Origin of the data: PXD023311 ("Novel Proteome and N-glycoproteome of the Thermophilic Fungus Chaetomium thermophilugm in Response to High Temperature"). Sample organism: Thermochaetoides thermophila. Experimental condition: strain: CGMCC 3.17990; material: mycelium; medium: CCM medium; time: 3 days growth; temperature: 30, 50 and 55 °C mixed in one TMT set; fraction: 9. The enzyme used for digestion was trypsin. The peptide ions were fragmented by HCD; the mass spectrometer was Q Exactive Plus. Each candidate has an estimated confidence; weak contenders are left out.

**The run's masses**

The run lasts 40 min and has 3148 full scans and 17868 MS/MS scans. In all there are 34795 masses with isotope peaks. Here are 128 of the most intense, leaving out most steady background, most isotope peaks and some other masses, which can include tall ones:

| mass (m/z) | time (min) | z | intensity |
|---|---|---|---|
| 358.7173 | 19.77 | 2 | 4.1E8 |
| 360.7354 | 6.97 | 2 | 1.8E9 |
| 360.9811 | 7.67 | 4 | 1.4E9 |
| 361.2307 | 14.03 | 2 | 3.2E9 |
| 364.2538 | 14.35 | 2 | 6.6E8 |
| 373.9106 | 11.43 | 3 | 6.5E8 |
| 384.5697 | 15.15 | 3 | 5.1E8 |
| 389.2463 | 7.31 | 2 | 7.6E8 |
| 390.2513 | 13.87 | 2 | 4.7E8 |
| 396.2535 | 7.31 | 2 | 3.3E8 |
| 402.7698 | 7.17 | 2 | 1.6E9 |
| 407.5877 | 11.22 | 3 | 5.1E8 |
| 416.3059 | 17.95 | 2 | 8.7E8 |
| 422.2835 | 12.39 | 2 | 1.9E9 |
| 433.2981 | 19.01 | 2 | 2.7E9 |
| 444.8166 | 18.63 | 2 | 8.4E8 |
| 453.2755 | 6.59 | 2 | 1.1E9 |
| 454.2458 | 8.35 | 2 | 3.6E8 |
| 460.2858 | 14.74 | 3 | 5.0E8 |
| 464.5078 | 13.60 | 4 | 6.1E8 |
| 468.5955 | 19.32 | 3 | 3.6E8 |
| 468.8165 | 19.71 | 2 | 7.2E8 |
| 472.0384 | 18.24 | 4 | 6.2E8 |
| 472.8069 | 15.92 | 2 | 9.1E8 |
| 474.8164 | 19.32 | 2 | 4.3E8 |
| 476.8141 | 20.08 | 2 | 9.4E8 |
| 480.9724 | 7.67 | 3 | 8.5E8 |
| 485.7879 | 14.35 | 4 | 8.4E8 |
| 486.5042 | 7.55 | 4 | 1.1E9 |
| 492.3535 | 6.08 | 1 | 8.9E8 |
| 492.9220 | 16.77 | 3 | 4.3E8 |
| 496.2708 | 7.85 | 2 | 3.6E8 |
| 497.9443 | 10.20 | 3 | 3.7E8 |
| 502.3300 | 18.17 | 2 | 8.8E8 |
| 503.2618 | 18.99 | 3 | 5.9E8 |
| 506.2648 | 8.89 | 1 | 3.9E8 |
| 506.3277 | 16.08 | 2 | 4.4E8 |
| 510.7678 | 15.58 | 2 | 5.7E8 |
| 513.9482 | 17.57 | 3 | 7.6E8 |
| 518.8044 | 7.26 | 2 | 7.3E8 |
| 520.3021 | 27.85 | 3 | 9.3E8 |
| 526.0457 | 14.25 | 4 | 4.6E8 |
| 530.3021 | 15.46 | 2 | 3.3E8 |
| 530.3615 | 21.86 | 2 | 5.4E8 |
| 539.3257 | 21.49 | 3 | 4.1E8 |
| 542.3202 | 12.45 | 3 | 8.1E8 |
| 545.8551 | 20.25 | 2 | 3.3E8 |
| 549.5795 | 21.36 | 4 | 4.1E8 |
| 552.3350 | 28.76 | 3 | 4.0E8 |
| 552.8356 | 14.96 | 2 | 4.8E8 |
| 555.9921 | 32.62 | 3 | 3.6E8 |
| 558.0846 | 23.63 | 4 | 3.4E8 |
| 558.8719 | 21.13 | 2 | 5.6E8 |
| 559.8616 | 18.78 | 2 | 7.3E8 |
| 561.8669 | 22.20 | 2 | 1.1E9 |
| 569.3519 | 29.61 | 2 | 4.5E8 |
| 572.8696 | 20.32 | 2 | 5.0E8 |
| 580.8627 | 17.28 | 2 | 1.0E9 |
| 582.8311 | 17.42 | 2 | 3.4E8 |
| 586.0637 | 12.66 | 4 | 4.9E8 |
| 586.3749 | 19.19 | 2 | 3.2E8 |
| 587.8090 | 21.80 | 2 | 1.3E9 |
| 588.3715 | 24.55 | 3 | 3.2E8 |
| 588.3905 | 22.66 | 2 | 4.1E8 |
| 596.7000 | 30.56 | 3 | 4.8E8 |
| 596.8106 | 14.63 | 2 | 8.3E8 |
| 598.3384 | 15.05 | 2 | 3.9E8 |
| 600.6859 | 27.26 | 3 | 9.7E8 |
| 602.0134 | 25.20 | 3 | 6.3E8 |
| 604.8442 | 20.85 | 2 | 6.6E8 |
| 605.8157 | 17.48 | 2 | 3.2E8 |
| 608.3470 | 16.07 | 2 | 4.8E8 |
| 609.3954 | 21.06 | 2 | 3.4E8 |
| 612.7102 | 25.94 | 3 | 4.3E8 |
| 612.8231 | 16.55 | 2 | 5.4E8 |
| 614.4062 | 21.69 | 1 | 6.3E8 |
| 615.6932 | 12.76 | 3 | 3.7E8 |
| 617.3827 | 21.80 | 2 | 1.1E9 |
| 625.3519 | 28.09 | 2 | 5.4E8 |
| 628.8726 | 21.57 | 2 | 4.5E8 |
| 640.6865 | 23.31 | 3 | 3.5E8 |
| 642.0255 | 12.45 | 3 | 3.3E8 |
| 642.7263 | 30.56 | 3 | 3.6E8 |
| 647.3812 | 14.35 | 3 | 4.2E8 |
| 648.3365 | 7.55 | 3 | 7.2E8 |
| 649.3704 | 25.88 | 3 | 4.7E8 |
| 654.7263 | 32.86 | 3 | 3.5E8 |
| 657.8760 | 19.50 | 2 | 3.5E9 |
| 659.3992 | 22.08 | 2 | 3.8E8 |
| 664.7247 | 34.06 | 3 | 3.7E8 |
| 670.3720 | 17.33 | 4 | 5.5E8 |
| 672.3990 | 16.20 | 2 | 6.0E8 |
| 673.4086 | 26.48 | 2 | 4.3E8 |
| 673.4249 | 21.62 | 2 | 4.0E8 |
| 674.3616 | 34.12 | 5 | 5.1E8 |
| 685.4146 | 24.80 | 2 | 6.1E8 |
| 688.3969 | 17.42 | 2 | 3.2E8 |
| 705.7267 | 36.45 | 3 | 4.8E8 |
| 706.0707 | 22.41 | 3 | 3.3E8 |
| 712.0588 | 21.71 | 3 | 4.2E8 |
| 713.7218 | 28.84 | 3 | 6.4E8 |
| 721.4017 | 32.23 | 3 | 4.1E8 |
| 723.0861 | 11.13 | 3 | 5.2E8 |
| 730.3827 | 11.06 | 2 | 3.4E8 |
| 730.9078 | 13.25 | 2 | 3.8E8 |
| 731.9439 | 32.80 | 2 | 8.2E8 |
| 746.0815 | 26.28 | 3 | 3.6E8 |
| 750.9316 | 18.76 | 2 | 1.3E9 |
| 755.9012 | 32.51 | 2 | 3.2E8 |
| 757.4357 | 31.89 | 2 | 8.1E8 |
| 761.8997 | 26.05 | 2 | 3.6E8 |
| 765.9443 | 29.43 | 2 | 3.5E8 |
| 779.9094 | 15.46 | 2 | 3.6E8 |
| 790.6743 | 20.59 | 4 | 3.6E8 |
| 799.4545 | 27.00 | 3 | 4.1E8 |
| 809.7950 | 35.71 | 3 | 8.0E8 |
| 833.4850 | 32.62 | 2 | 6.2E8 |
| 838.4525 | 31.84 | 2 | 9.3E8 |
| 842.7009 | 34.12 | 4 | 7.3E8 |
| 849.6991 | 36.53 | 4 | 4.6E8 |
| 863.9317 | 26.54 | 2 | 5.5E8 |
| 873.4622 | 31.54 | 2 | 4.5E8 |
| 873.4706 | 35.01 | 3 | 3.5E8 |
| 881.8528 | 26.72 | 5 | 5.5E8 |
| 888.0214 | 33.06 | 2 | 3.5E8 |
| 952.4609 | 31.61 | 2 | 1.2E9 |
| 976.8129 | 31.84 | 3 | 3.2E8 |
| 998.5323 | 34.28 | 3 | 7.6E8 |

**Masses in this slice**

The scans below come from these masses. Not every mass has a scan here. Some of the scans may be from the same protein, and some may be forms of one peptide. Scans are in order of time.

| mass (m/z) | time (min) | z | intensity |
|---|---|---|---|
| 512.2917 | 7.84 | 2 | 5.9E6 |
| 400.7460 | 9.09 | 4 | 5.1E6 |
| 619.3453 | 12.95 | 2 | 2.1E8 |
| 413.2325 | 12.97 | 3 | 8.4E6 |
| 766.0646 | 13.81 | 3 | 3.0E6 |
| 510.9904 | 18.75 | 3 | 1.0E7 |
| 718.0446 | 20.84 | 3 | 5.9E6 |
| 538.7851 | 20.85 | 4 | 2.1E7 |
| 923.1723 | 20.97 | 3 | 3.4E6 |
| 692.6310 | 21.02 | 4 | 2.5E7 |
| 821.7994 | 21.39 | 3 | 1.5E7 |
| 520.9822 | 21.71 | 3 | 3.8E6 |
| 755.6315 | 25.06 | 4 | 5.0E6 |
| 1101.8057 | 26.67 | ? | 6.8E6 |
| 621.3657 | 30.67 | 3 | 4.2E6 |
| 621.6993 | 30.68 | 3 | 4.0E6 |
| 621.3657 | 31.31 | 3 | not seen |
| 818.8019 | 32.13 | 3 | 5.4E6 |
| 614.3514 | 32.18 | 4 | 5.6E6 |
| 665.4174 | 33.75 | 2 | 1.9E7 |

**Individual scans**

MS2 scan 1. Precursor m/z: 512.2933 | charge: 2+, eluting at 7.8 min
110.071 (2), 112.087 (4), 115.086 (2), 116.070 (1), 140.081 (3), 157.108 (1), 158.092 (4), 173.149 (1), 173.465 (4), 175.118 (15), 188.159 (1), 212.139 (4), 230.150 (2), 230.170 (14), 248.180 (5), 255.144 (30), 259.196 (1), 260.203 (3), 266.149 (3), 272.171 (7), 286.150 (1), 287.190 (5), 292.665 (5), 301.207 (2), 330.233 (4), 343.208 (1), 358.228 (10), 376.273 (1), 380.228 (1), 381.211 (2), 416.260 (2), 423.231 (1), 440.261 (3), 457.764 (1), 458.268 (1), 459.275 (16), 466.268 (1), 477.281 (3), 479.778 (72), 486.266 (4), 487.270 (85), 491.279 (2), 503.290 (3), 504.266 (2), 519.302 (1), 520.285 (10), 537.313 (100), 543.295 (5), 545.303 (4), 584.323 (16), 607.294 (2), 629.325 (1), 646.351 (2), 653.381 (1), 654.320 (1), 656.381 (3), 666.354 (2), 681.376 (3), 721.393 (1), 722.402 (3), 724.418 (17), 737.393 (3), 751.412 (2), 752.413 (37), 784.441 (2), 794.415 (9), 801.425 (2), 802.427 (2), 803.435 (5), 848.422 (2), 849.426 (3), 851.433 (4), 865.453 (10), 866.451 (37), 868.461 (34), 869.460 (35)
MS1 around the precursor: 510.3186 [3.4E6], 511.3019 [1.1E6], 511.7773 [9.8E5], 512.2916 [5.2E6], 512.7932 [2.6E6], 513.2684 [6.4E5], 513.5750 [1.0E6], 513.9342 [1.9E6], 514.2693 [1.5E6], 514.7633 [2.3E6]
Ranking:
  (tmt)-GAEPPAPR, probability 0.99
Source protein: Exocyst complex component SEC5 (CTHT_0033650, G0S5U5, Chaetomium thermophilum)
What each peak is: y1 +R at 175.118, y2 +P at 272.171, y3 +A at 343.208, y4 +P at 440.261, y5 +P at 537.313, y6 +E at 666.354, y7 +A at 737.393, b1 +(tmt)-G at 287.190, b2 +A at 358.228, b3 +E at 487.270, b4 +P at 584.323, b5 +P at 681.376, b6 +A at 752.413, y1-H2O at 157.108, y1-NH3 at 158.092, y2-NH3 at 255.144, y4-NH3 at 423.231, y5-NH3 at 520.285, a1 at 259.196, a2 at 330.233, a3 at 459.275, a5 at 653.381, a6 at 724.418, prec-H2O(2+) at 503.290, internal PPA at 266.149, Imm-R-NH3 at 112.087, cleaved tag at 230.170

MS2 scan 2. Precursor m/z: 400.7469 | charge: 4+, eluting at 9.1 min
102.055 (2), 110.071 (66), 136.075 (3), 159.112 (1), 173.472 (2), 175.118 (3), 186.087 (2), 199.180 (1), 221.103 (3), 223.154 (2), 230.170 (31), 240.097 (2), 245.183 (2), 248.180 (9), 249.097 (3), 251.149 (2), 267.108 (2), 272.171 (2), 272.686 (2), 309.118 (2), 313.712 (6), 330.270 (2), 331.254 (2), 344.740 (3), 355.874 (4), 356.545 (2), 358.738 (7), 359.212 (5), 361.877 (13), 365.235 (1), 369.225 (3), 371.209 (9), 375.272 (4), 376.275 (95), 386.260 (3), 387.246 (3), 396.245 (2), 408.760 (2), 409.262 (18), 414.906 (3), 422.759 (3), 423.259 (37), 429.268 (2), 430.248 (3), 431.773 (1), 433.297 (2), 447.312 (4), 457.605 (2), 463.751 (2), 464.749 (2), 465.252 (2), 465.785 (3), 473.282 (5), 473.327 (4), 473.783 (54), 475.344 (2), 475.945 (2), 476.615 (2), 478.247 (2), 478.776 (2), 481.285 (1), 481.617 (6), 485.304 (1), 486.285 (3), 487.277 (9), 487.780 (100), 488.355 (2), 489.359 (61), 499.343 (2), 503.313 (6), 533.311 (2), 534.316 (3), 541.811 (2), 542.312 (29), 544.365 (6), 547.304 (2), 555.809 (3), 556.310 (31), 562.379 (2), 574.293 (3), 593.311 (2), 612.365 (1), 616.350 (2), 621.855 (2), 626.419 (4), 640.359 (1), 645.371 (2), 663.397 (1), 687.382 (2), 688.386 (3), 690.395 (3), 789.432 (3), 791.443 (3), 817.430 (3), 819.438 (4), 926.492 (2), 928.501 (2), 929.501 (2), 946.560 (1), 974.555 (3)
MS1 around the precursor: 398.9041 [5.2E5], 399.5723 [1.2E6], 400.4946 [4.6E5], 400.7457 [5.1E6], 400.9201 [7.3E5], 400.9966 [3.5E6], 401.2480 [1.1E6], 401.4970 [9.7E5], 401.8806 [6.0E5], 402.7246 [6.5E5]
Ranking:
  (tmt)-EK(tmt)EEHLK(tmt), probability 0.99
Source protein: Exocyst complex component SEC5 (CTHT_0033650, G0S5U5, Chaetomium thermophilum)
What each peak is: y1 +K(tmt) at 376.275, y2 +L at 489.359, y2(2+) at 245.183, y3 +H at 626.419, y3(2+) at 313.712, b1 +(tmt)-E at 359.212, b2(2+) +K(tmt) at 358.738, b3(2+) +E at 423.259, b4 +E at 974.555, b4(2+) at 487.780, b5(2+) +H at 556.310, b5(3+) at 371.209, y4-H2O(2+) at 369.225, b4-H2O(2+) at 478.776, b5-H2O(2+) at 547.304, a4 at 946.560, prec-H2O(4+) at 396.245, internal HL-CO at 223.154, internal EH-H2O at 249.097, internal HL at 251.149, internal EH at 267.108, internal K(tmt)EE at 616.350, Imm-E at 102.055, Imm-H at 110.071, cleaved tag at 230.170

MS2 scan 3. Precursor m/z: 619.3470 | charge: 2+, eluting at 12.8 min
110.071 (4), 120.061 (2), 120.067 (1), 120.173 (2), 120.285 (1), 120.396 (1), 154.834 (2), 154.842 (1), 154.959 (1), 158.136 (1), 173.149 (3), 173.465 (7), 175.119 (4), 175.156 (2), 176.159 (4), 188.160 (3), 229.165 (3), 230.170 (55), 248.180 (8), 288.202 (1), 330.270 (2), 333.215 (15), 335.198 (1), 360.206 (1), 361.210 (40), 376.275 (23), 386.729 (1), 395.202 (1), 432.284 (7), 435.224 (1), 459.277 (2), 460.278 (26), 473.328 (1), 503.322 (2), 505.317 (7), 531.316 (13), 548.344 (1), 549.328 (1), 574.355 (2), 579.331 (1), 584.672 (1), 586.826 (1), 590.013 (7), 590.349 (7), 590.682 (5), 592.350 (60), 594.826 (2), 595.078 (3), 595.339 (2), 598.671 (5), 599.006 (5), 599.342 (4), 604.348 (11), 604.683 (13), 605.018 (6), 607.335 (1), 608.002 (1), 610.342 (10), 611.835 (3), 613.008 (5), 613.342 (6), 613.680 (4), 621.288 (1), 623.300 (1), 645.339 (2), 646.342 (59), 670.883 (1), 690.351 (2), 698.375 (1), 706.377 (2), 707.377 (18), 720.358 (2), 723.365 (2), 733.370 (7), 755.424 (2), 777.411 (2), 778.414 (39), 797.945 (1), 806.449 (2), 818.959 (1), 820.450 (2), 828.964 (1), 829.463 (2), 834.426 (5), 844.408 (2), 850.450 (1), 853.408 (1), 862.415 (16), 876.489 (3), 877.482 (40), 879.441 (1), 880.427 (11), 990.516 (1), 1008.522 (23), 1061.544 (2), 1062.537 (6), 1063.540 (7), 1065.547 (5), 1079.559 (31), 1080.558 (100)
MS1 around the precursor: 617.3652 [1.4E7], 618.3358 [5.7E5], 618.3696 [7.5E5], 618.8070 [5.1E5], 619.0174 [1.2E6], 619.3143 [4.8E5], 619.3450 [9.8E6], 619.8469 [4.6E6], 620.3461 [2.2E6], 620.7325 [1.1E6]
Ranking:
  (tmt)-MVADSEK(tmt), probability 0.99
Source protein: Iron-sulfur cluster biogenesis chaperone, mitochondrial (CTHT_0033740, G0S5V3, Chaetomium thermophilum)
What each peak is: y1 +K(tmt) at 376.275, y2 +E at 505.317, y3 +S at 592.350, y4 +D at 707.377, y5 +A at 778.414, y6 +V at 877.482, b1 +(tmt)-M at 361.210, b2 +V at 460.278, b3 +A at 531.316, b4 +D at 646.342, b5 +S at 733.370, b6 +E at 862.415, y4-NH3 at 690.351, b6-H2O at 844.408, a1 at 333.215, a2 at 432.284, a3 at 503.322, a6 at 834.426, prec-H2O(2+) at 610.342, cleaved tag at 230.170

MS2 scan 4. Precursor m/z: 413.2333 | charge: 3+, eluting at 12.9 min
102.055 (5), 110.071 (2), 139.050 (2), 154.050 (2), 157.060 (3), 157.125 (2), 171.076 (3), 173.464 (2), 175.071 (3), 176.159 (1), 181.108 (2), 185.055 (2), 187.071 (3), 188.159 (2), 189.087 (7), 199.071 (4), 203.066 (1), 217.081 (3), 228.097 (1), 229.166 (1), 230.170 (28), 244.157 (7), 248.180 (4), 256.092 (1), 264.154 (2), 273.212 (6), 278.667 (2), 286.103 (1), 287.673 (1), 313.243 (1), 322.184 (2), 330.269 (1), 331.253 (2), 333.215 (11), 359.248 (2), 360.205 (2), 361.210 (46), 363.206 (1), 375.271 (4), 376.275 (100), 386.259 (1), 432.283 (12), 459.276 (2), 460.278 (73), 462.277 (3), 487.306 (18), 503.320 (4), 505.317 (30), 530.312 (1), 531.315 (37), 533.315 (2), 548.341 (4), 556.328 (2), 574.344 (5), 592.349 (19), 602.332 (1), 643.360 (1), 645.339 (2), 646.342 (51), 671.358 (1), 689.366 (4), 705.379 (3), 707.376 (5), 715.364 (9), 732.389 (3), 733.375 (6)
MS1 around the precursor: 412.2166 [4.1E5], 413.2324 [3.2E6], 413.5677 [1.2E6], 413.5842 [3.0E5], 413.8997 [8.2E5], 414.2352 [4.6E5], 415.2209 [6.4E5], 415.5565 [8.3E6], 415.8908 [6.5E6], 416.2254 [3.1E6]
The same neutral mass as scan 3, in a different charge state and at about the same time. Recurring here: scan 3's b2, b3, b4, b5, y1, y2, y3 and y4.
Ranking:
  (tmt)-MVADSEK(tmt), probability 0.99
Source protein: Iron-sulfur cluster biogenesis chaperone, mitochondrial (CTHT_0033740, G0S5V3, Chaetomium thermophilum)
What each peak is: y1 +K(tmt) at 376.275, y2 +E at 505.317, y3 +S at 592.349, y4 +D at 707.376, b1 +(tmt)-M at 361.210, b2 +V at 460.278, b3 +A at 531.315, b4 +D at 646.342, b5 +S at 733.375, y1-NH3 at 359.248, y2-H2O at 487.306, y2-H2O(2+) at 244.157, y3-H2O at 574.344, y3-H2O(2+) at 287.673, y4-H2O at 689.366, b5-H2O at 715.364, a1 at 333.215, a2 at 432.283, a3 at 503.320, a5 at 705.379, internal DS-CO at 175.071, internal DS-H2O at 185.055, internal AD at 187.071, internal SE-CO at 189.087, internal SE-H2O at 199.071, internal DS at 203.066, internal SE at 217.081, Imm-E at 102.055, cleaved tag at 230.170

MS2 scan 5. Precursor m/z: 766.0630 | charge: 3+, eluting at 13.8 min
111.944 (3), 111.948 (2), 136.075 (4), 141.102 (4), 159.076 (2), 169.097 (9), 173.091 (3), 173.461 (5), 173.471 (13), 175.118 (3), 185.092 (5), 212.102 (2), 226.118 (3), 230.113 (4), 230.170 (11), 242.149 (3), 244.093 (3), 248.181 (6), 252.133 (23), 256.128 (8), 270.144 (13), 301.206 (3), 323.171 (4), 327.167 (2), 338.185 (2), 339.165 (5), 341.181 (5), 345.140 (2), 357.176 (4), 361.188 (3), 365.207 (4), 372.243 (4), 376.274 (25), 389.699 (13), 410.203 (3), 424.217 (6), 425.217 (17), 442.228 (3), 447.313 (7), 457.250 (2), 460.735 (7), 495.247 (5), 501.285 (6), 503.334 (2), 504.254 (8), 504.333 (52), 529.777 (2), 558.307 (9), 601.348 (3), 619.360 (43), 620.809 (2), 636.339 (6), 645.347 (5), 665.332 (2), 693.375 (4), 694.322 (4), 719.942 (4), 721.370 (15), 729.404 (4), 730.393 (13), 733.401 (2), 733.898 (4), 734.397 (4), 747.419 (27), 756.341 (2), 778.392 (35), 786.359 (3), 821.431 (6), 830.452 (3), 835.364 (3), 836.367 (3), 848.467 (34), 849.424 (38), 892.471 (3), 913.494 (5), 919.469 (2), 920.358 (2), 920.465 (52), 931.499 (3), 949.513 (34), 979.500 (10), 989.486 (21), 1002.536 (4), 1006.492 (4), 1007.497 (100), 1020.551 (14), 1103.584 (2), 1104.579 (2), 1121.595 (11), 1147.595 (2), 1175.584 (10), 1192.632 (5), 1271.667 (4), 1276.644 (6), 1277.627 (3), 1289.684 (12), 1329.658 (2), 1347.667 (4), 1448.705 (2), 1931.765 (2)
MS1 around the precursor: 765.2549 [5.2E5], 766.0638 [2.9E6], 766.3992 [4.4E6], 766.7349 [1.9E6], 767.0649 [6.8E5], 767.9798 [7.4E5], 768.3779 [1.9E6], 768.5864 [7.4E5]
Ranking:
  (tmt)-AAEGYGAASPATATTQDGAK(tmt), probability 0.99
Source protein: Translation initiation factor eIF2B subunit delta (CTHT_0028980, G0S811, Chaetomium thermophilum)
What each peak is: y1 +K(tmt) at 376.274, y2 +A at 447.313, y3 +G at 504.333, y4 +D at 619.360, y5 +Q at 747.419, y6 +T at 848.467, y7 +T at 949.513, y8 +A at 1020.551, y9 +T at 1121.595, y10 +A at 1192.632, y11 +P at 1289.684, y11(2+) at 645.347, b1 +(tmt)-A at 301.206, b2 +A at 372.243, b3 +E at 501.285, b4 +G at 558.307, b5 +Y at 721.370, b6 +G at 778.392, b7 +A at 849.424, b8 +A at 920.465, b9 +S at 1007.497, b11 +PA at 1175.584, b12 +T at 1276.644, b13 +A at 1347.667, y4-H2O at 601.348, y5-H2O at 729.404, y5-NH3 at 730.393, y5-H2O(2+) at 365.207, y6-H2O at 830.452, y7-H2O at 931.499, y8-H2O at 1002.536, y9-H2O at 1103.584, y9-NH3 at 1104.579, y11-H2O at 1271.667, y11-H2O(2+) at 636.339, b9-H2O at 989.486, b13-H2O at 1329.658, a5 at 693.375, a7 at 821.431, a8 at 892.471, a9 at 979.500, a11 at 1147.595, internal PA-CO at 141.102, internal AS at 159.076, internal PA at 169.097, internal AT at 173.091, internal SP at 185.092, internal TQ-H2O at 212.102, internal TQ at 230.113, internal QD at 244.093, internal PAT-H2O at 252.133, internal ASP at 256.128, internal PAT at 270.144, internal AASP at 327.167, internal PATA at 341.181, internal TQD at 345.140, internal SPAT at 357.176, internal PATAT at 442.228, Imm-Y at 136.075, cleaved tag at 230.170

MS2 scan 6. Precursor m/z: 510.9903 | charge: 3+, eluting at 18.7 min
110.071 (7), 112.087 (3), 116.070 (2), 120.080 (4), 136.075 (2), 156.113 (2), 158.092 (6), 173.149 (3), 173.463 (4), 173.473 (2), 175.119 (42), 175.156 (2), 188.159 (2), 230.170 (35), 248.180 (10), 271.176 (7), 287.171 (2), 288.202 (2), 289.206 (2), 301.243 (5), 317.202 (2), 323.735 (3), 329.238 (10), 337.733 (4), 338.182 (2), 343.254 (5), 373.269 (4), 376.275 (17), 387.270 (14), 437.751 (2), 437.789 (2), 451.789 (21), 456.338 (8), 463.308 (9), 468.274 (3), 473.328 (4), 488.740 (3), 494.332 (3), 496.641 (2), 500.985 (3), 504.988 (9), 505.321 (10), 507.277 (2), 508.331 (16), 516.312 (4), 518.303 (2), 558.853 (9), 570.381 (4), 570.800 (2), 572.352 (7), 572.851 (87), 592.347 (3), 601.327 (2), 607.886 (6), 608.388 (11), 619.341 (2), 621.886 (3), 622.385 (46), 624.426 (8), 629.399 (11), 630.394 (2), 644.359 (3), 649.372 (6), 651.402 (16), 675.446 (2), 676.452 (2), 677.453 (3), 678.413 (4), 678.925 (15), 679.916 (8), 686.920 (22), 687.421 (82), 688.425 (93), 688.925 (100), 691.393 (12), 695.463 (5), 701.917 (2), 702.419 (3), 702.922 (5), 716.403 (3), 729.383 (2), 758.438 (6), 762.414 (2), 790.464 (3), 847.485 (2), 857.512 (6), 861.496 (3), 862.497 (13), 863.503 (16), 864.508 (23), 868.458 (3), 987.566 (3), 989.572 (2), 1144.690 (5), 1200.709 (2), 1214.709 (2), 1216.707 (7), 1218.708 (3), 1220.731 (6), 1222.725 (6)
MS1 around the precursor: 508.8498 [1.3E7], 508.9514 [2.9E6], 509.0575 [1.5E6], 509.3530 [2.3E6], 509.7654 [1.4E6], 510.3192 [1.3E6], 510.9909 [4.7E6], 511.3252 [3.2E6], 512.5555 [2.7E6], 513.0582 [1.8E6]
Ranking:
  (tmt)-SK(tmt)VEIEVLR, probability 0.99
Source protein: Exocyst complex component SEC5 (CTHT_0033650, G0S5U5, Chaetomium thermophilum)
What each peak is: y1 +R at 175.119, y2 +L at 288.202, y3 +V at 387.270, y4 +E at 516.312, y5 +I at 629.399, y6 +E at 758.438, y7 +V at 857.512, y8(2+) +K(tmt) at 607.886, b1 +(tmt)-S at 317.202, b2(2+) +K(tmt) at 337.733, b4(2+) +VE at 451.789, b5(2+) +I at 508.331, b6 +E at 1144.690, b6(2+) at 572.851, b7(2+) +V at 622.385, b8(2+) +L at 678.925, y1-NH3 at 158.092, y2-NH3 at 271.176, a1 at 289.206, prec-H2O(3+) at 504.988, prec-NH3(3+) at 505.321, Imm-R-NH3 at 112.087, cleaved tag at 230.170

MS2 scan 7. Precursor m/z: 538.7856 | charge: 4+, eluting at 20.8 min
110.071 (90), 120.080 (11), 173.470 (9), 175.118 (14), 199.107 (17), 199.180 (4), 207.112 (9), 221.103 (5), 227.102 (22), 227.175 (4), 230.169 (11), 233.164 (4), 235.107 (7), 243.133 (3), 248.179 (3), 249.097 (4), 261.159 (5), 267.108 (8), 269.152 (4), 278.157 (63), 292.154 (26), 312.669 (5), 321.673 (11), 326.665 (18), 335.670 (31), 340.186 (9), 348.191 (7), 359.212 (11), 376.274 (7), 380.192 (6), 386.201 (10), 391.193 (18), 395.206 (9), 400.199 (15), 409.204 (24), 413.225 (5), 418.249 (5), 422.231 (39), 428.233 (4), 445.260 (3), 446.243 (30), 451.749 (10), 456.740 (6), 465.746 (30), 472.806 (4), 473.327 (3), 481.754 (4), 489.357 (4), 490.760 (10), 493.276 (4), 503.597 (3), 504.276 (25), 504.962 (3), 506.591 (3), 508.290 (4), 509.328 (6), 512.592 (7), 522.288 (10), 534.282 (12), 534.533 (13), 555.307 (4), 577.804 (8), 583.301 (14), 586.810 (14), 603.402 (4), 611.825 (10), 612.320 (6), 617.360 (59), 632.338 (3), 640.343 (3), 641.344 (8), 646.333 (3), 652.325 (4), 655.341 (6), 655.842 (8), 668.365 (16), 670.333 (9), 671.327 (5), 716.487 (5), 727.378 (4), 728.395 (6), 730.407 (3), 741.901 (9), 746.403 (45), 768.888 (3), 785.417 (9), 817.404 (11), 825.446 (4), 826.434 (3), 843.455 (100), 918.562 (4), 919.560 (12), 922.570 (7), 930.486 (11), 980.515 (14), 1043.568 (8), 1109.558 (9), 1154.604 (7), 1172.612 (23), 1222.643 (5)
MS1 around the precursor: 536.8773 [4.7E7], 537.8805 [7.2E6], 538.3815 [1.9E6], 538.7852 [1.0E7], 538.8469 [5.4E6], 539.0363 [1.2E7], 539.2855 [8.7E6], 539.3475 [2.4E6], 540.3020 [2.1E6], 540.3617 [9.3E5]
Ranking:
  (tmt)-ESHSFLLEHPELLSER, probability 0.99
Source protein: Hsp90 chaperone protein kinase-targeting subunit (CTHT_0026190, G0S6B8, Chaetomium thermophilum)
What each peak is: y1 +R at 175.118, y3 +SE at 391.193, y4 +L at 504.276, y5 +L at 617.360, y6 +E at 746.403, y7 +P at 843.455, y7(2+) at 422.231, y8 +H at 980.515, y8(2+) at 490.760, y9 +E at 1109.558, y10 +L at 1222.643, y10(2+) at 611.825, y11(2+) +L at 668.365, y12(2+) +F at 741.901, y13(2+) +S at 785.417, b1 +(tmt)-E at 359.212, b2 +S at 446.243, b3 +H at 583.301, b3(2+) at 292.154, b4 +S at 670.333, b4(2+) at 335.670, b5 +F at 817.404, b5(2+) at 409.204, b6 +L at 930.486, b6(2+) at 465.746, b7 +L at 1043.568, b7(2+) at 522.288, b8 +E at 1172.612, b8(2+) at 586.810, b9(2+) +H at 655.341, b11(3+) +PE at 512.592, y6-H2O at 728.395, y7-H2O at 825.446, y7-NH3 at 826.434, y7-H2O(2+) at 413.225, y8-H2O(2+) at 481.754, b2-H2O at 428.233, b4-H2O at 652.325, b4-H2O(2+) at 326.665, b5-H2O(2+) at 400.199, b6-H2O(2+) at 456.740, b8-H2O at 1154.604, b8-H2O(2+) at 577.804, b9-H2O(2+) at 646.333, a2 at 418.249, a3 at 555.307, prec-H2O(4+) at 534.282, prec-NH3(4+) at 534.533, internal PE-CO at 199.107, internal LL-CO at 199.180, internal SF-CO at 207.112, internal PE at 227.102, internal LL at 227.175, internal FL-CO at 233.164, internal SF at 235.107, internal LE at 243.133, internal EH-H2O at 249.097, internal FL at 261.159, internal EH at 267.108, internal PEL at 340.186, internal SFL at 348.191, internal LEH at 380.192, internal LLEH at 493.276, Imm-H at 110.071, Imm-F at 120.080, cleaved tag at 230.169, b9(2+)+i at 655.842

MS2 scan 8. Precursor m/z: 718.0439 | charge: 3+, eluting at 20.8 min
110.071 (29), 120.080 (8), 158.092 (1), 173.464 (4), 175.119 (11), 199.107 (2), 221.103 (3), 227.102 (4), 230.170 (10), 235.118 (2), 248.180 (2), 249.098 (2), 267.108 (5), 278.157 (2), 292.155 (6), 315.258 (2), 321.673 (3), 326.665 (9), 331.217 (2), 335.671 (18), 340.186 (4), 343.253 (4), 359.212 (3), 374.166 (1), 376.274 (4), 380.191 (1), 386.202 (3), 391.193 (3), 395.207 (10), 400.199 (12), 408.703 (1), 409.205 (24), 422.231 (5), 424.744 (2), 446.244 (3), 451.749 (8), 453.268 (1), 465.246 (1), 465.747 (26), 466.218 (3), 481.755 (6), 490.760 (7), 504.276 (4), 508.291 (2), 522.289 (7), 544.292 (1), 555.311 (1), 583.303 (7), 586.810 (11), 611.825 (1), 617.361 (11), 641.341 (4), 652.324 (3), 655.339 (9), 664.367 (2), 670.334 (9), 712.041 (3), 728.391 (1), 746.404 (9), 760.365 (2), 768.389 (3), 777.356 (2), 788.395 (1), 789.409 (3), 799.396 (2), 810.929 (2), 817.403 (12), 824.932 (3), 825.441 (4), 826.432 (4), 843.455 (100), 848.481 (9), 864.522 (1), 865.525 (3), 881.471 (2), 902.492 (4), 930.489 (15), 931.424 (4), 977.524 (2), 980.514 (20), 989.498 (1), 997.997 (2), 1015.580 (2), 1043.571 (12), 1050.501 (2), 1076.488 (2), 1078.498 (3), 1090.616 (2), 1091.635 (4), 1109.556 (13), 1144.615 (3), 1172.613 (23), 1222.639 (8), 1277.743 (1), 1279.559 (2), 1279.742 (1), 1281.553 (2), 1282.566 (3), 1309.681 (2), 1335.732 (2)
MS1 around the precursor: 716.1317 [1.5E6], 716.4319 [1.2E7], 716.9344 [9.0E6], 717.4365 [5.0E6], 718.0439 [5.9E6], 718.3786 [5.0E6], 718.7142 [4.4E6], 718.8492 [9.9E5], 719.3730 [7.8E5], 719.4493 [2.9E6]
Same neutral mass as scan 7, in a different charge state and at about the same time. Shared peaks include that scan's y6, y7, y7(2+), y8, y8(2+), y9, y10 and y10(2+).
Ranking:
  (tmt)-ESHSFLLEHPELLSER, probability 0.99
Source protein: Hsp90 chaperone protein kinase-targeting subunit (CTHT_0026190, G0S6B8, Chaetomium thermophilum)
What each peak is: y1 +R at 175.119, y3 +SE at 391.193, y4 +L at 504.276, y5 +L at 617.361, y6 +E at 746.404, y7 +P at 843.455, y7(2+) at 422.231, y8 +H at 980.514, y8(2+) at 490.760, y9 +E at 1109.556, y10 +L at 1222.639, y10(2+) at 611.825, y11 +L at 1335.732, b1 +(tmt)-E at 359.212, b2 +S at 446.244, b3 +H at 583.303, b3(2+) at 292.155, b4 +S at 670.334, b4(2+) at 335.671, b5 +F at 817.403, b5(2+) at 409.205, b6 +L at 930.489, b6(2+) at 465.747, b7 +L at 1043.571, b7(2+) at 522.289, b8 +E at 1172.613, b8(2+) at 586.810, b9 +H at 1309.681, b9(2+) at 655.339, b11(2+) +PE at 768.389, b12(2+) +L at 824.932, b13(2+) +L at 881.471, b15(2+) +SE at 989.498, y1-NH3 at 158.092, y3-NH3 at 374.166, y6-H2O at 728.391, y7-H2O at 825.441, y7-NH3 at 826.432, y8-H2O(2+) at 481.755, b4-H2O at 652.324, b4-H2O(2+) at 326.665, b5-H2O at 799.396, b5-H2O(2+) at 400.199, a1 at 331.217, a3 at 555.311, a5 at 789.409, a6 at 902.492, a7 at 1015.580, a8 at 1144.615, prec-H2O(3+) at 712.041, internal PE-CO at 199.107, internal PE at 227.102, internal HP at 235.118, internal EH-H2O at 249.098, internal EH at 267.108, internal PEL at 340.186, internal LEH at 380.191, internal PELL at 453.268, Imm-H at 110.071, Imm-F at 120.080, cleaved tag at 230.170

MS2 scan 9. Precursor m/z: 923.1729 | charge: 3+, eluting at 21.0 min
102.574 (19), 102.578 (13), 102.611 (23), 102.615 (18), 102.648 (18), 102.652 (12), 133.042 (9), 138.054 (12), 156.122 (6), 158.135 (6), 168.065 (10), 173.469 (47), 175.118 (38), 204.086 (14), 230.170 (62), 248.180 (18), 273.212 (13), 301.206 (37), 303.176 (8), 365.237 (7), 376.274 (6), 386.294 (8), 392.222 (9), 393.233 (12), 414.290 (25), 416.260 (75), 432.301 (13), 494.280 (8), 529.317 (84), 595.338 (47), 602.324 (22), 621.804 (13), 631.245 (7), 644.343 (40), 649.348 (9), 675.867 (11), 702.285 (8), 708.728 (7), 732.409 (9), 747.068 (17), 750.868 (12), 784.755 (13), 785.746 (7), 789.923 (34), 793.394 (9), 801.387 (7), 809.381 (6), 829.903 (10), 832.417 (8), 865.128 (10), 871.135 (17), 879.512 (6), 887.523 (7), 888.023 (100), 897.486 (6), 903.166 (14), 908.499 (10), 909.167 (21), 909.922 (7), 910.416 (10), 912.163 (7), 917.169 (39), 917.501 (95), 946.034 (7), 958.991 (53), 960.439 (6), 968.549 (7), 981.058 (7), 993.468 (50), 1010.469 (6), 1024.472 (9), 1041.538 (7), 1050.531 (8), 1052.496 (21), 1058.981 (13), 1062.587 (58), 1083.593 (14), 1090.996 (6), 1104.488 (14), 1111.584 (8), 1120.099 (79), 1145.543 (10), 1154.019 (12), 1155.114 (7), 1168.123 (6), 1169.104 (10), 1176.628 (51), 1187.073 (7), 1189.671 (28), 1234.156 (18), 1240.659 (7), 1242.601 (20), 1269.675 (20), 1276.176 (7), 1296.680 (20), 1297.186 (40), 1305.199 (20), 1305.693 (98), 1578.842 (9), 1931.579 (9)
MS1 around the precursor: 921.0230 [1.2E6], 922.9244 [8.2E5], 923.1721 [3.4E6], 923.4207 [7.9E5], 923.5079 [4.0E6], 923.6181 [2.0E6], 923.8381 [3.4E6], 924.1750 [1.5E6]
Ranking:
  (tmt)-ALN(deam)DYADK(tmt)LDK(tmt)TEADQIR, probability 0.99
Source protein: Iron-sulfur cluster biogenesis chaperone, mitochondrial (CTHT_0033740, G0S5V3, Chaetomium thermophilum)
What each peak is: y1 +R at 175.118, y3 +QI at 416.260, y5 +AD at 602.324, y7 +TE at 832.417, y8 +K(tmt) at 1189.671, y8(2+) at 595.338, y11(2+) +K(tmt)LD at 888.023, y13(2+) +AD at 981.058, y14(2+) +Y at 1062.587, y15(2+) +D at 1120.099, y15(3+) at 747.068, y17(2+) +LN(deam) at 1234.156, b1 +(tmt)-A at 301.206, b2 +L at 414.290, b3 +N(deam) at 529.317, b4 +D at 644.343, b7 +YAD at 993.468, b8(2+) +K(tmt) at 675.867, b9(2+) +L at 732.409, b10 +D at 1578.842, b10(2+) at 789.923, b11(2+) +K(tmt) at 968.549, b13(2+) +TE at 1083.593, b15(2+) +AD at 1176.628, b16(2+) +Q at 1240.659, y11-NH3(2+) at 879.512, y15-NH3(2+) at 1111.584, y16-NH3(2+) at 1169.104, b15-NH3(2+) at 1168.123, a1 at 273.212, a2 at 386.294, prec-H2O(3+) at 917.169, prec-NH3(3+) at 917.501, cleaved tag at 230.170

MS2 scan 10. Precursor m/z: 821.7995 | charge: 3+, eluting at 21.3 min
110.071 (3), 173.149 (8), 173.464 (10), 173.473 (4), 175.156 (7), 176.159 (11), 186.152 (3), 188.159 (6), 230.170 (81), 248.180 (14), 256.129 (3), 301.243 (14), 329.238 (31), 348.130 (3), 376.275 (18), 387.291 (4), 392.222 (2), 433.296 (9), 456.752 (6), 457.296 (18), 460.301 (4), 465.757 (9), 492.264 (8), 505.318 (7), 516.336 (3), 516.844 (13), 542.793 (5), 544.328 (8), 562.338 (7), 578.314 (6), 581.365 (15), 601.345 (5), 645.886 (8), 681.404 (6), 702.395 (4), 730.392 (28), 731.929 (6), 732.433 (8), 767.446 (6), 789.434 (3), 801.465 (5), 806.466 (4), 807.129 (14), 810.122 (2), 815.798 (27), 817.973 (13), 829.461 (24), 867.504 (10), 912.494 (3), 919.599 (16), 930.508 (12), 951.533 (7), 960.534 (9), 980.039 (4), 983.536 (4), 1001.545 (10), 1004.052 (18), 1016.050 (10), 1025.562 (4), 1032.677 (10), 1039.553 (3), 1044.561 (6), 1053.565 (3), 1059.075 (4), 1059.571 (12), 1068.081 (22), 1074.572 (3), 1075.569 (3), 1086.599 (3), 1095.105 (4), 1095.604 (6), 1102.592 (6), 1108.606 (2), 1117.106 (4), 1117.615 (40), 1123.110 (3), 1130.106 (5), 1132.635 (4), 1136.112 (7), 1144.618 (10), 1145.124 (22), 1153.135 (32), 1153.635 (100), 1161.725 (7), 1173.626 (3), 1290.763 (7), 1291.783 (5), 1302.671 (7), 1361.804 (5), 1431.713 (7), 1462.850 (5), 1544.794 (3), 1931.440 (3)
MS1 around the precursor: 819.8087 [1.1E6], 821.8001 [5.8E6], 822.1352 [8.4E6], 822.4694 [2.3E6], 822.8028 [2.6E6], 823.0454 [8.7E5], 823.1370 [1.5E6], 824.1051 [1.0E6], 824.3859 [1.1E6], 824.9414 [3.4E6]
Ranking:
  (tmt)-VQSGEVTATAEEIK(tmt)E(cam)K(tmt), probability 0.90
Source protein: Iron-sulfur cluster biogenesis chaperone, mitochondrial (CTHT_0033740, G0S5V3, Chaetomium thermophilum)
What each peak is: y1 +K(tmt) at 376.275, y2 +E(cam) at 562.338, y3 +K(tmt) at 919.599, y3(2+) at 460.301, y4 +I at 1032.677, y4(2+) at 516.844, y5 +E at 1161.725, y5(2+) at 581.365, y6 +E at 1290.763, y6(2+) at 645.886, y7 +A at 1361.804, y7(2+) at 681.404, y8 +T at 1462.850, y8(2+) at 731.929, y9(2+) +A at 767.446, y10(2+) +T at 817.973, y11(2+) +V at 867.504, y13(2+) +GE at 960.534, y14(2+) +S at 1004.052, y15(2+) +Q at 1068.081, b1 +(tmt)-V at 329.238, b2 +Q at 457.296, b3 +S at 544.328, b4 +G at 601.345, b5 +E at 730.392, b6 +V at 829.461, b7 +T at 930.508, b8 +A at 1001.545, b9 +T at 1102.592, b10 +A at 1173.626, b11 +E at 1302.671, b12 +E at 1431.713, b13 +I at 1544.794, b14(2+) +K(tmt) at 951.533, b15(2+) +E(cam) at 1044.561, y15-H2O(2+) at 1059.075, y15-NH3(2+) at 1059.571, b7-H2O at 912.494, b8-H2O at 983.536, a1 at 301.243, a3 at 516.336, a5 at 702.395, a6 at 801.465, prec-H2O(3+) at 815.798, cleaved tag at 230.170, y8(2+)+i at 732.433

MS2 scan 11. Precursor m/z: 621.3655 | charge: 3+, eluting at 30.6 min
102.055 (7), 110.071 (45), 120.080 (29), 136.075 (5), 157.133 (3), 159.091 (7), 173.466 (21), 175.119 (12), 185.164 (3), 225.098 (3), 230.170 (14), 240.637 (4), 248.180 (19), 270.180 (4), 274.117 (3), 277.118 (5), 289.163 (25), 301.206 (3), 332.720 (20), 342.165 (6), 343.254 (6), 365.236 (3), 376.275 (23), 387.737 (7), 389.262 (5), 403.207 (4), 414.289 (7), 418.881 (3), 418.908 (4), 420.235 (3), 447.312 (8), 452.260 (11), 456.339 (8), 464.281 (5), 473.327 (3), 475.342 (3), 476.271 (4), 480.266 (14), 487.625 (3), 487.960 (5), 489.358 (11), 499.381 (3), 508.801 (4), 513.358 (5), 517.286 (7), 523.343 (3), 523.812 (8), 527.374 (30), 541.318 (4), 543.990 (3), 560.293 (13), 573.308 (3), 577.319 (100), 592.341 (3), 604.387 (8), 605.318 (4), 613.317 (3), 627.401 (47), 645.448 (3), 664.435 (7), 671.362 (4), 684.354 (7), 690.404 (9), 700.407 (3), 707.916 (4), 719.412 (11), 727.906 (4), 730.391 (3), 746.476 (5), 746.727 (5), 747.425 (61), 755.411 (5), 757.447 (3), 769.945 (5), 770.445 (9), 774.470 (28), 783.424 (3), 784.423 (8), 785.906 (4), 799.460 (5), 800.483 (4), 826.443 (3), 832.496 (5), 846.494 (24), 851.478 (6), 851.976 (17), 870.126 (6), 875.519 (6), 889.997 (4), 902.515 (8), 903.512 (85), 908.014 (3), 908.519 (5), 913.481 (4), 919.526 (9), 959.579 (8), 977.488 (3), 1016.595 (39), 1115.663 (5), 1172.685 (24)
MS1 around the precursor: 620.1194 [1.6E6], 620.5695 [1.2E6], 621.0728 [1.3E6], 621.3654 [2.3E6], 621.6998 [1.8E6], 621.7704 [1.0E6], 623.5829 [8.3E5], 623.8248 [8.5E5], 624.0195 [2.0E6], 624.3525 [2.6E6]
Ranking:
  (tmt)-LLGNFQ(deam)LVGIPPAHR, probability 0.99
Source protein: Iron-sulfur cluster biogenesis chaperone, mitochondrial (CTHT_0033740, G0S5V3, Chaetomium thermophilum)
What each peak is: y1 +R at 175.119, y4 +PAH at 480.266, y4(2+) at 240.637, y5 +P at 577.319, y5(2+) at 289.163, y6 +I at 690.404, y7 +G at 747.425, y8 +V at 846.494, y9 +L at 959.579, b1 +(tmt)-L at 343.254, b2 +L at 456.339, b3 +G at 513.358, b4 +N at 627.401, b5 +F at 774.470, b6 +Q(deam) at 903.512, b7 +L at 1016.595, b8 +V at 1115.663, b9 +G at 1172.685, y5-NH3 at 560.293, y7-NH3 at 730.391, b5-NH3 at 757.447, a5 at 746.476, a6 at 875.519, internal LVG at 270.180, internal FQ(deam) at 277.118, internal PPAH at 403.207, Imm-H at 110.071, Imm-F at 120.080, cleaved tag at 230.170

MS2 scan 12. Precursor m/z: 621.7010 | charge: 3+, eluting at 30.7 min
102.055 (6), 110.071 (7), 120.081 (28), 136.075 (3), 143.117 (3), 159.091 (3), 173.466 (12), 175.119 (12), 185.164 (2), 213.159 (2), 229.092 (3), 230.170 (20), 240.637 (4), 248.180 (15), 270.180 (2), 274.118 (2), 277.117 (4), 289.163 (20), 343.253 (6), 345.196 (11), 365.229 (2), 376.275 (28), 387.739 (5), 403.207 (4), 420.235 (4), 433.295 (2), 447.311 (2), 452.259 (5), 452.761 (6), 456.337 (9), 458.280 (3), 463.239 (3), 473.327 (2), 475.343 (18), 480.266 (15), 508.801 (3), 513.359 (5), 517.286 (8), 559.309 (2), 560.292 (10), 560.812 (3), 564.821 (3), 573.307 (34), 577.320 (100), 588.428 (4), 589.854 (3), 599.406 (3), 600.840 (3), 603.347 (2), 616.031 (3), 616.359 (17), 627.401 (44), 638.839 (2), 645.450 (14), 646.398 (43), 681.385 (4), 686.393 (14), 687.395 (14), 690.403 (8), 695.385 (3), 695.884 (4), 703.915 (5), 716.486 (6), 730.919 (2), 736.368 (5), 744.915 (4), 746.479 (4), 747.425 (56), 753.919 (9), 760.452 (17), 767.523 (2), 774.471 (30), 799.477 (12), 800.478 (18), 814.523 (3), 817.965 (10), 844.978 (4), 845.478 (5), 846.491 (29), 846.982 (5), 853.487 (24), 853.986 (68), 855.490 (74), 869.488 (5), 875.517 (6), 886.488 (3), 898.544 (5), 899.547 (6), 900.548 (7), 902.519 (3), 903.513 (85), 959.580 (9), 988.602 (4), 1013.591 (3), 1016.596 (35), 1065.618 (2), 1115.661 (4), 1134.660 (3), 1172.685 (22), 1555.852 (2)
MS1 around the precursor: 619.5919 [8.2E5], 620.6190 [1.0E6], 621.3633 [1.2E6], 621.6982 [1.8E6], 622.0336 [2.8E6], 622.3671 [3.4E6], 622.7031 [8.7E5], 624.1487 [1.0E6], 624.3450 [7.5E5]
Ranking:
  (tmt)-LLGNFQ(deam)LVGIPPAHR with an M+1 precursor, probability 0.90
Source protein: Iron-sulfur cluster biogenesis chaperone, mitochondrial (CTHT_0033740, G0S5V3, Chaetomium thermophilum)
What each peak is: y1 +R at 175.119, y4 +PAH at 480.266, y4(2+) at 240.637, y5 +P at 577.320, y5(2+) at 289.163, y6 +I at 690.403, y7 +G at 747.425, y8 +V at 846.491, y9 +L at 959.580, b1 +(tmt)-L at 343.253, b2 +L at 456.337, b3 +G at 513.359, b4 +N at 627.401, b5 +F at 774.471, b6 +Q(deam) at 903.513, b7 +L at 1016.596, b8 +V at 1115.661, b9 +G at 1172.685, y4-NH3 at 463.239, y5-NH3 at 560.292, b6-NH3 at 886.488, a4 at 599.406, a5 at 746.479, a6 at 875.517, a7 at 988.602, internal LV-CO at 185.164, internal LV at 213.159, internal LVG at 270.180, internal FQ(deam) at 277.117, internal PPAH at 403.207, Imm-H at 110.071, Imm-F at 120.081, cleaved tag at 230.170

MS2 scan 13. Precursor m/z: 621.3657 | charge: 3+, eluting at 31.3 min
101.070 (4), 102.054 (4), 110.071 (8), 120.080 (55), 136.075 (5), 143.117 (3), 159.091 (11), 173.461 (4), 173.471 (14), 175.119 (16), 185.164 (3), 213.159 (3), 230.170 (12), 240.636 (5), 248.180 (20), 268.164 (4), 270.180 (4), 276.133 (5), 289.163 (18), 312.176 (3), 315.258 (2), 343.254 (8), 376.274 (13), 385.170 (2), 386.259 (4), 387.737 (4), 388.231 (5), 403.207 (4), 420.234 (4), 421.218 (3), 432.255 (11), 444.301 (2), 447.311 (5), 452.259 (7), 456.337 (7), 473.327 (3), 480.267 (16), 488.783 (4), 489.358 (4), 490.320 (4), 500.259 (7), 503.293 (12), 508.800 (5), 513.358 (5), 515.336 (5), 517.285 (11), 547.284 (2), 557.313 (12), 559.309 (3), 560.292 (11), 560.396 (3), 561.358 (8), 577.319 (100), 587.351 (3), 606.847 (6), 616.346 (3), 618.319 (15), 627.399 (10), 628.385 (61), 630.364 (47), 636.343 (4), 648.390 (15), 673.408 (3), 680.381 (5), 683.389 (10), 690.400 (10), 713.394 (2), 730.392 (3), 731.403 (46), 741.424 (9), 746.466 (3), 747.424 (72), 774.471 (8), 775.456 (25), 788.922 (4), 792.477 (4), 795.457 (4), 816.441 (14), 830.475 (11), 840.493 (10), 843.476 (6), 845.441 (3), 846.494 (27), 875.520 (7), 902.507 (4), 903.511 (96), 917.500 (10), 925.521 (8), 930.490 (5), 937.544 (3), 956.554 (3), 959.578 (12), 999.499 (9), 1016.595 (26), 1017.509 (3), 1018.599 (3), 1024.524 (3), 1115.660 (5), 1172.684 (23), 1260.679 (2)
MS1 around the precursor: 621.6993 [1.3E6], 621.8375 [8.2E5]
Same precursor as scan 11. A modification may sit on another residue here, which would move the fragments between the two sites. The peaks in common include scan 11's y4, y4(2+), y5, y5(2+), y6, y7, y8 and y9.
Ranking:
  (tmt)-LLGN(deam)FQLVGIPPAHR, probability 0.98
Source protein: Iron-sulfur cluster biogenesis chaperone, mitochondrial (CTHT_0033740, G0S5V3, Chaetomium thermophilum)
What each peak is: y1 +R at 175.119, y2 +H at 312.176, y4 +PA at 480.267, y4(2+) at 240.636, y5 +P at 577.319, y5(2+) at 289.163, y6 +I at 690.400, y7 +G at 747.424, y8 +V at 846.494, y9 +L at 959.578, b1 +(tmt)-L at 343.254, b2 +L at 456.337, b3 +G at 513.358, b4 +N(deam) at 628.385, b5 +F at 775.456, b6 +Q at 903.511, b7 +L at 1016.595, b8 +V at 1115.660, b9 +G at 1172.684, y5-NH3 at 560.292, y7-NH3 at 730.392, a1 at 315.258, a6 at 875.520, internal LV-CO at 185.164, internal LV at 213.159, internal GIP at 268.164, internal LVG at 270.180, internal FQ at 276.133, internal PPAH at 403.207, Imm-Q at 101.070, Imm-H at 110.071, Imm-F at 120.080, cleaved tag at 230.170

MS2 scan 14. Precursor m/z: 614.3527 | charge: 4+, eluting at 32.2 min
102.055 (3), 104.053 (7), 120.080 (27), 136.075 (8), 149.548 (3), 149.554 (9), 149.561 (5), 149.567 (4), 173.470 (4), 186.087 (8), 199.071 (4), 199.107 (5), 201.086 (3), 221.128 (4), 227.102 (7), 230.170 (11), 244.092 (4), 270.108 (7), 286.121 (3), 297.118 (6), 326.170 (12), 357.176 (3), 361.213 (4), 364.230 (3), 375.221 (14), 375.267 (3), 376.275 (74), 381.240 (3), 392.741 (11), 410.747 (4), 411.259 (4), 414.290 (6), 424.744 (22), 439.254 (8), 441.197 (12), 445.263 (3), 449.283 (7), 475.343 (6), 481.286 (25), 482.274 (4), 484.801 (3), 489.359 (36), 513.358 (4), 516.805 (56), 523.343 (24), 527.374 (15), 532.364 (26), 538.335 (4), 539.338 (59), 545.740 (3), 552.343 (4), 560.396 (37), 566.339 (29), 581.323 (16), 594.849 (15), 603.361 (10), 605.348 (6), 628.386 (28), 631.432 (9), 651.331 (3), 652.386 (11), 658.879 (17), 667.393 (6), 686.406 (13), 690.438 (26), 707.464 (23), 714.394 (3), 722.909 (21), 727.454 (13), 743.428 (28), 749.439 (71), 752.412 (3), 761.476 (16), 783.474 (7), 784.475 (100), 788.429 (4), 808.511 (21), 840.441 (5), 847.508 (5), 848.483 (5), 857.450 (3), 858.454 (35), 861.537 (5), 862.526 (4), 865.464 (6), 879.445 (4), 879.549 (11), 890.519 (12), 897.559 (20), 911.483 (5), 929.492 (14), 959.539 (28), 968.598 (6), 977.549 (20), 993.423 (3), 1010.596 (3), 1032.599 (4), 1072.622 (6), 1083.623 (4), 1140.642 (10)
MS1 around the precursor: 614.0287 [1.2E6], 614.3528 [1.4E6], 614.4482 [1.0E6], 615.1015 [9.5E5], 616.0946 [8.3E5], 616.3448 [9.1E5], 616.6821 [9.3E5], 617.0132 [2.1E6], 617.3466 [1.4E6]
Ranking:
  (tmt)-DVHPAVLAVGQQMATFALK(tmt), probability 0.99
Source protein: Translation initiation factor eIF2B subunit delta (CTHT_0028980, G0S811, Chaetomium thermophilum)
What each peak is: y1 +K(tmt) at 376.275, y2 +L at 489.359, y3 +A at 560.396, y4 +F at 707.464, y5 +T at 808.511, y6 +A at 879.549, y7 +M at 1010.596, b3 +(tmt)-DVH at 581.323, b6 +PAV at 848.483, b6(2+) at 424.744, b7(2+) +L at 481.286, b8 +A at 1032.599, b8(2+) at 516.805, b9(2+) +V at 566.339, b10(2+) +G at 594.849, b11(2+) +Q at 658.879, b12(2+) +Q at 722.909, b13(2+) +M at 788.429, y4-NH3 at 690.438, y6-H2O at 861.537, y6-NH3 at 862.526, b12-NH3(2+) at 714.394, b15-H2O(2+) at 865.464, Imm-M at 104.053, Imm-F at 120.080, cleaved tag at 230.170

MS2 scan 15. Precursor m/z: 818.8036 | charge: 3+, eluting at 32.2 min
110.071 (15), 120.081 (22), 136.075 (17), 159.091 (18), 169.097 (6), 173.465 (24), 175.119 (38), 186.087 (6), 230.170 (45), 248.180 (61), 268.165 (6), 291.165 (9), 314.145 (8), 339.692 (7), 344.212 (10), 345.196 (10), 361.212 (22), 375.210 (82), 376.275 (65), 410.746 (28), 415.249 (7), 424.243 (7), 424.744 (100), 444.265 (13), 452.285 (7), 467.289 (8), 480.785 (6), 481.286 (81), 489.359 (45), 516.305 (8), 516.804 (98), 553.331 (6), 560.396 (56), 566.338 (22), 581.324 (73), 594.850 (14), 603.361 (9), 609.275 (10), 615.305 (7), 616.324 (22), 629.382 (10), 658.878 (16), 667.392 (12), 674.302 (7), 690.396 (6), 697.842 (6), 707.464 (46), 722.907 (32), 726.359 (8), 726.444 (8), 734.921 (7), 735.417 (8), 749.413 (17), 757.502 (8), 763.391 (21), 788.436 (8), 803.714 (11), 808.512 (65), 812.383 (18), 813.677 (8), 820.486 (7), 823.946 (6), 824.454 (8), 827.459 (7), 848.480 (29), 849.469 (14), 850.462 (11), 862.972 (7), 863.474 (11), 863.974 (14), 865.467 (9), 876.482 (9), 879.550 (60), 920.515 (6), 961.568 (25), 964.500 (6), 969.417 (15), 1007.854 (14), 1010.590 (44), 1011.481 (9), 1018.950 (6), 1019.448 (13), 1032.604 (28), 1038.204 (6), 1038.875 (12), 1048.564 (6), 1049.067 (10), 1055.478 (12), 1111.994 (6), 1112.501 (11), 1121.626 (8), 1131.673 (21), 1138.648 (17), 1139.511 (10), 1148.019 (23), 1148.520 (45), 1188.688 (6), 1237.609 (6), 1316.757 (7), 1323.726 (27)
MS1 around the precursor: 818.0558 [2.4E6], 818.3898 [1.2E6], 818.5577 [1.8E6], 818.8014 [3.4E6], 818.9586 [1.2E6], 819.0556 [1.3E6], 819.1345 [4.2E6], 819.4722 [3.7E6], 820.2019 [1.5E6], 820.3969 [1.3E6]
Same neutral mass as scan 14, in a different charge state and at about the same time. Recurring here: scan 14's b12(2+), y1, y2, y3, y4, y5, y6 and y7.
Ranking:
  (tmt)-DVHPAVLAVGQQMATFALK(tmt), probability 0.99
Source protein: Translation initiation factor eIF2B subunit delta (CTHT_0028980, G0S811, Chaetomium thermophilum)
What each peak is: y1 +K(tmt) at 376.275, y2 +L at 489.359, y3 +A at 560.396, y4 +F at 707.464, y5 +T at 808.512, y6 +A at 879.550, y7 +M at 1010.590, y8 +Q at 1138.648, y10 +GQ at 1323.726, b1 +(tmt)-D at 345.196, b2 +V at 444.265, b3 +H at 581.324, b3(2+) at 291.165, b4(2+) +P at 339.692, b5 +A at 749.413, b5(2+) at 375.210, b6 +V at 848.480, b6(2+) at 424.744, b7 +L at 961.568, b7(2+) at 481.286, b8 +A at 1032.604, b8(2+) at 516.804, b9 +V at 1131.673, b9(2+) at 566.338, b10 +G at 1188.688, b10(2+) at 594.850, b11 +Q at 1316.757, b11(2+) at 658.878, b12(2+) +Q at 722.907, b14(2+) +MA at 823.946, y8-NH3 at 1121.626, b15-H2O(2+) at 865.467, a3 at 553.331, a6 at 820.486, internal PA at 169.097, internal GQ at 186.087, internal PAV at 268.165, internal GQQ at 314.145, internal PAVLA at 452.285, Imm-H at 110.071, Imm-F at 120.081, cleaved tag at 230.170, b14(2+)+i at 824.454

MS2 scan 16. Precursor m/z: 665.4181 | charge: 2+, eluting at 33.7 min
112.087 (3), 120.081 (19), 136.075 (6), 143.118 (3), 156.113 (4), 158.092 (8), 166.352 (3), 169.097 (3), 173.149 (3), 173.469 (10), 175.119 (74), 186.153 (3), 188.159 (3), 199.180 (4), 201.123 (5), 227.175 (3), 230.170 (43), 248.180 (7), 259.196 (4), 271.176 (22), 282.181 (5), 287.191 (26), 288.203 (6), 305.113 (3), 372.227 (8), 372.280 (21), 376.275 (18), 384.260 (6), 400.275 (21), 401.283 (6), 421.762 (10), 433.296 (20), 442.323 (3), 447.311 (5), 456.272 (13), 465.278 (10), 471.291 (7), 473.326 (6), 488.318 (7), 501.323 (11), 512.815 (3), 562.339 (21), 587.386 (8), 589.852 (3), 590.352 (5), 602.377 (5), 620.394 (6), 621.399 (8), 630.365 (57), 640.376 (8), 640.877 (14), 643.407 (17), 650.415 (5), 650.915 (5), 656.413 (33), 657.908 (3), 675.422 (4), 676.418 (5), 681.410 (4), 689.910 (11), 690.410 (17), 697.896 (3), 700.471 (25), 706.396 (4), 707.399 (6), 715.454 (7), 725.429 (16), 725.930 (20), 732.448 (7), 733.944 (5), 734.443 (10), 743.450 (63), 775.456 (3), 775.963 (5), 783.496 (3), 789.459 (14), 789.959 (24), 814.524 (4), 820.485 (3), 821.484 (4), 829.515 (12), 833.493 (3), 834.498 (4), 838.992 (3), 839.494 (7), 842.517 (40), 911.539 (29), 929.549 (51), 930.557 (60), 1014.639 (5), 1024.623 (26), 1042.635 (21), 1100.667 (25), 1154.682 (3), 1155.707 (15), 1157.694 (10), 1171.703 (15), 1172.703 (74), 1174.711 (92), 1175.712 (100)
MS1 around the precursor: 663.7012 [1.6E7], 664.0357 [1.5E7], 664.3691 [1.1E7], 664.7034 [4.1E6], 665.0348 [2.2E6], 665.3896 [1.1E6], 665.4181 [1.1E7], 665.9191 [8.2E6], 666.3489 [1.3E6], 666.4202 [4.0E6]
Ranking:
  (tmt)-GITELVSLIR, probability 0.99
Source protein: Exocyst complex component SEC5 (CTHT_0033650, G0S5U5, Chaetomium thermophilum)
What each peak is: y1 +R at 175.119, y2 +I at 288.203, y3 +L at 401.283, y4 +S at 488.318, y5 +V at 587.386, y6 +L at 700.471, y7 +E at 829.515, y8 +T at 930.557, b1 +(tmt)-G at 287.191, b2 +I at 400.275, b3 +T at 501.323, b4 +E at 630.365, b5 +L at 743.450, b6 +V at 842.517, b7 +S at 929.549, b8 +L at 1042.635, b9 +I at 1155.707, y1-NH3 at 158.092, y2-NH3 at 271.176, y3-NH3 at 384.260, y4-NH3 at 471.291, b7-H2O at 911.539, b8-H2O at 1024.623, a1 at 259.196, a2 at 372.280, a3 at 473.326, a5 at 715.454, a6 at 814.524, a8 at 1014.639, prec-H2O(2+) at 656.413, internal LI-CO at 199.180, internal SL at 201.123, internal LI at 227.175, Imm-R-NH3 at 112.087, cleaved tag at 230.170

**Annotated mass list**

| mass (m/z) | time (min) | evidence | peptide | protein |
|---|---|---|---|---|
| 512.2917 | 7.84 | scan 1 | (tmt)-GAEPPAPR | Exocyst complex component SEC5 (G0S5U5) |
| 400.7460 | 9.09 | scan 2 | (tmt)-EK(tmt)EEHLK(tmt) | Exocyst complex component SEC5 (G0S5U5) |
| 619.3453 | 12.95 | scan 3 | (tmt)-MVADSEK(tmt) | Iron-sulfur cluster biogenesis chaperone, mitochondrial (G0S5V3) |
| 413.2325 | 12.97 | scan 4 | (tmt)-MVADSEK(tmt) | Iron-sulfur cluster biogenesis chaperone, mitochondrial (G0S5V3) |
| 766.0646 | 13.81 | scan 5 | (tmt)-AAEGYGAASPATATTQDGAK(tmt) | Translation initiation factor eIF2B subunit delta (G0S811) |
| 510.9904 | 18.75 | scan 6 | (tmt)-SK(tmt)VEIEVLR | Exocyst complex component SEC5 (G0S5U5) |
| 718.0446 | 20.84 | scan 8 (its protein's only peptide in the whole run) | (tmt)-ESHSFLLEHPELLSER | Hsp90 chaperone protein kinase-targeting subunit (G0S6B8) (rests on one peptide) |
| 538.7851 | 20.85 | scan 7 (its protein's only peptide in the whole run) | (tmt)-ESHSFLLEHPELLSER | Hsp90 chaperone protein kinase-targeting subunit (G0S6B8) (rests on one peptide) |
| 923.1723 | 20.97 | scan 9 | (tmt)-ALN(deam)DYADK(tmt)LDK(tmt)TEADQIR | Iron-sulfur cluster biogenesis chaperone, mitochondrial (G0S5V3) |
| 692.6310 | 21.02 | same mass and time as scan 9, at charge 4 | (tmt)-ALN(deam)DYADK(tmt)LDK(tmt)TEADQIR | Iron-sulfur cluster biogenesis chaperone, mitochondrial (G0S5V3) |
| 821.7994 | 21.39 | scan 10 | (tmt)-VQSGEVTATAEEIK(tmt)E(cam)K(tmt) | Iron-sulfur cluster biogenesis chaperone, mitochondrial (G0S5V3) |
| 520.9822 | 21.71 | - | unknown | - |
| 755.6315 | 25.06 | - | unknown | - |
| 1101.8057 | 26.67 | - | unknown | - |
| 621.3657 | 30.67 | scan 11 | (tmt)-LLGNFQ(deam)LVGIPPAHR | Iron-sulfur cluster biogenesis chaperone, mitochondrial (G0S5V3) |
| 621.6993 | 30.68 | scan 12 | (tmt)-LLGNFQ(deam)LVGIPPAHR with an M+1 precursor | Iron-sulfur cluster biogenesis chaperone, mitochondrial (G0S5V3) |
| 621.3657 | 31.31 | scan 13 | (tmt)-LLGN(deam)FQLVGIPPAHR | Iron-sulfur cluster biogenesis chaperone, mitochondrial (G0S5V3) |
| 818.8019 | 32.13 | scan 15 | (tmt)-DVHPAVLAVGQQMATFALK(tmt) | Translation initiation factor eIF2B subunit delta (G0S811) |
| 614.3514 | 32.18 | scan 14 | (tmt)-DVHPAVLAVGQQMATFALK(tmt) | Translation initiation factor eIF2B subunit delta (G0S811) |
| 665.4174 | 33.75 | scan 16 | (tmt)-GITELVSLIR | Exocyst complex component SEC5 (G0S5U5) |

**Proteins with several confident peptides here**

- Scans 1, 2, 6 and 16: 4 peptides of Exocyst complex component SEC5 (CTHT_0033650, G0S5U5, Chaetomium thermophilum). These scans cover residues 185-192, 264-270, 420-428 and 514-523 of its 1027 residues.
- Scans 3, 4, 9, 10, 11, 12 and 13: 4 peptides of Iron-sulfur cluster biogenesis chaperone, mitochondrial (CTHT_0033740, G0S5V3, Chaetomium thermophilum). These scans cover residues 487-501, 549-555, 583-600 and 613-628 of its 663 residues.
- Scans 5, 14 and 15: 2 peptides of Translation initiation factor eIF2B subunit delta (CTHT_0028980, G0S811, Chaetomium thermophilum). These scans cover residues 2-21 and 154-172 of its 466 residues.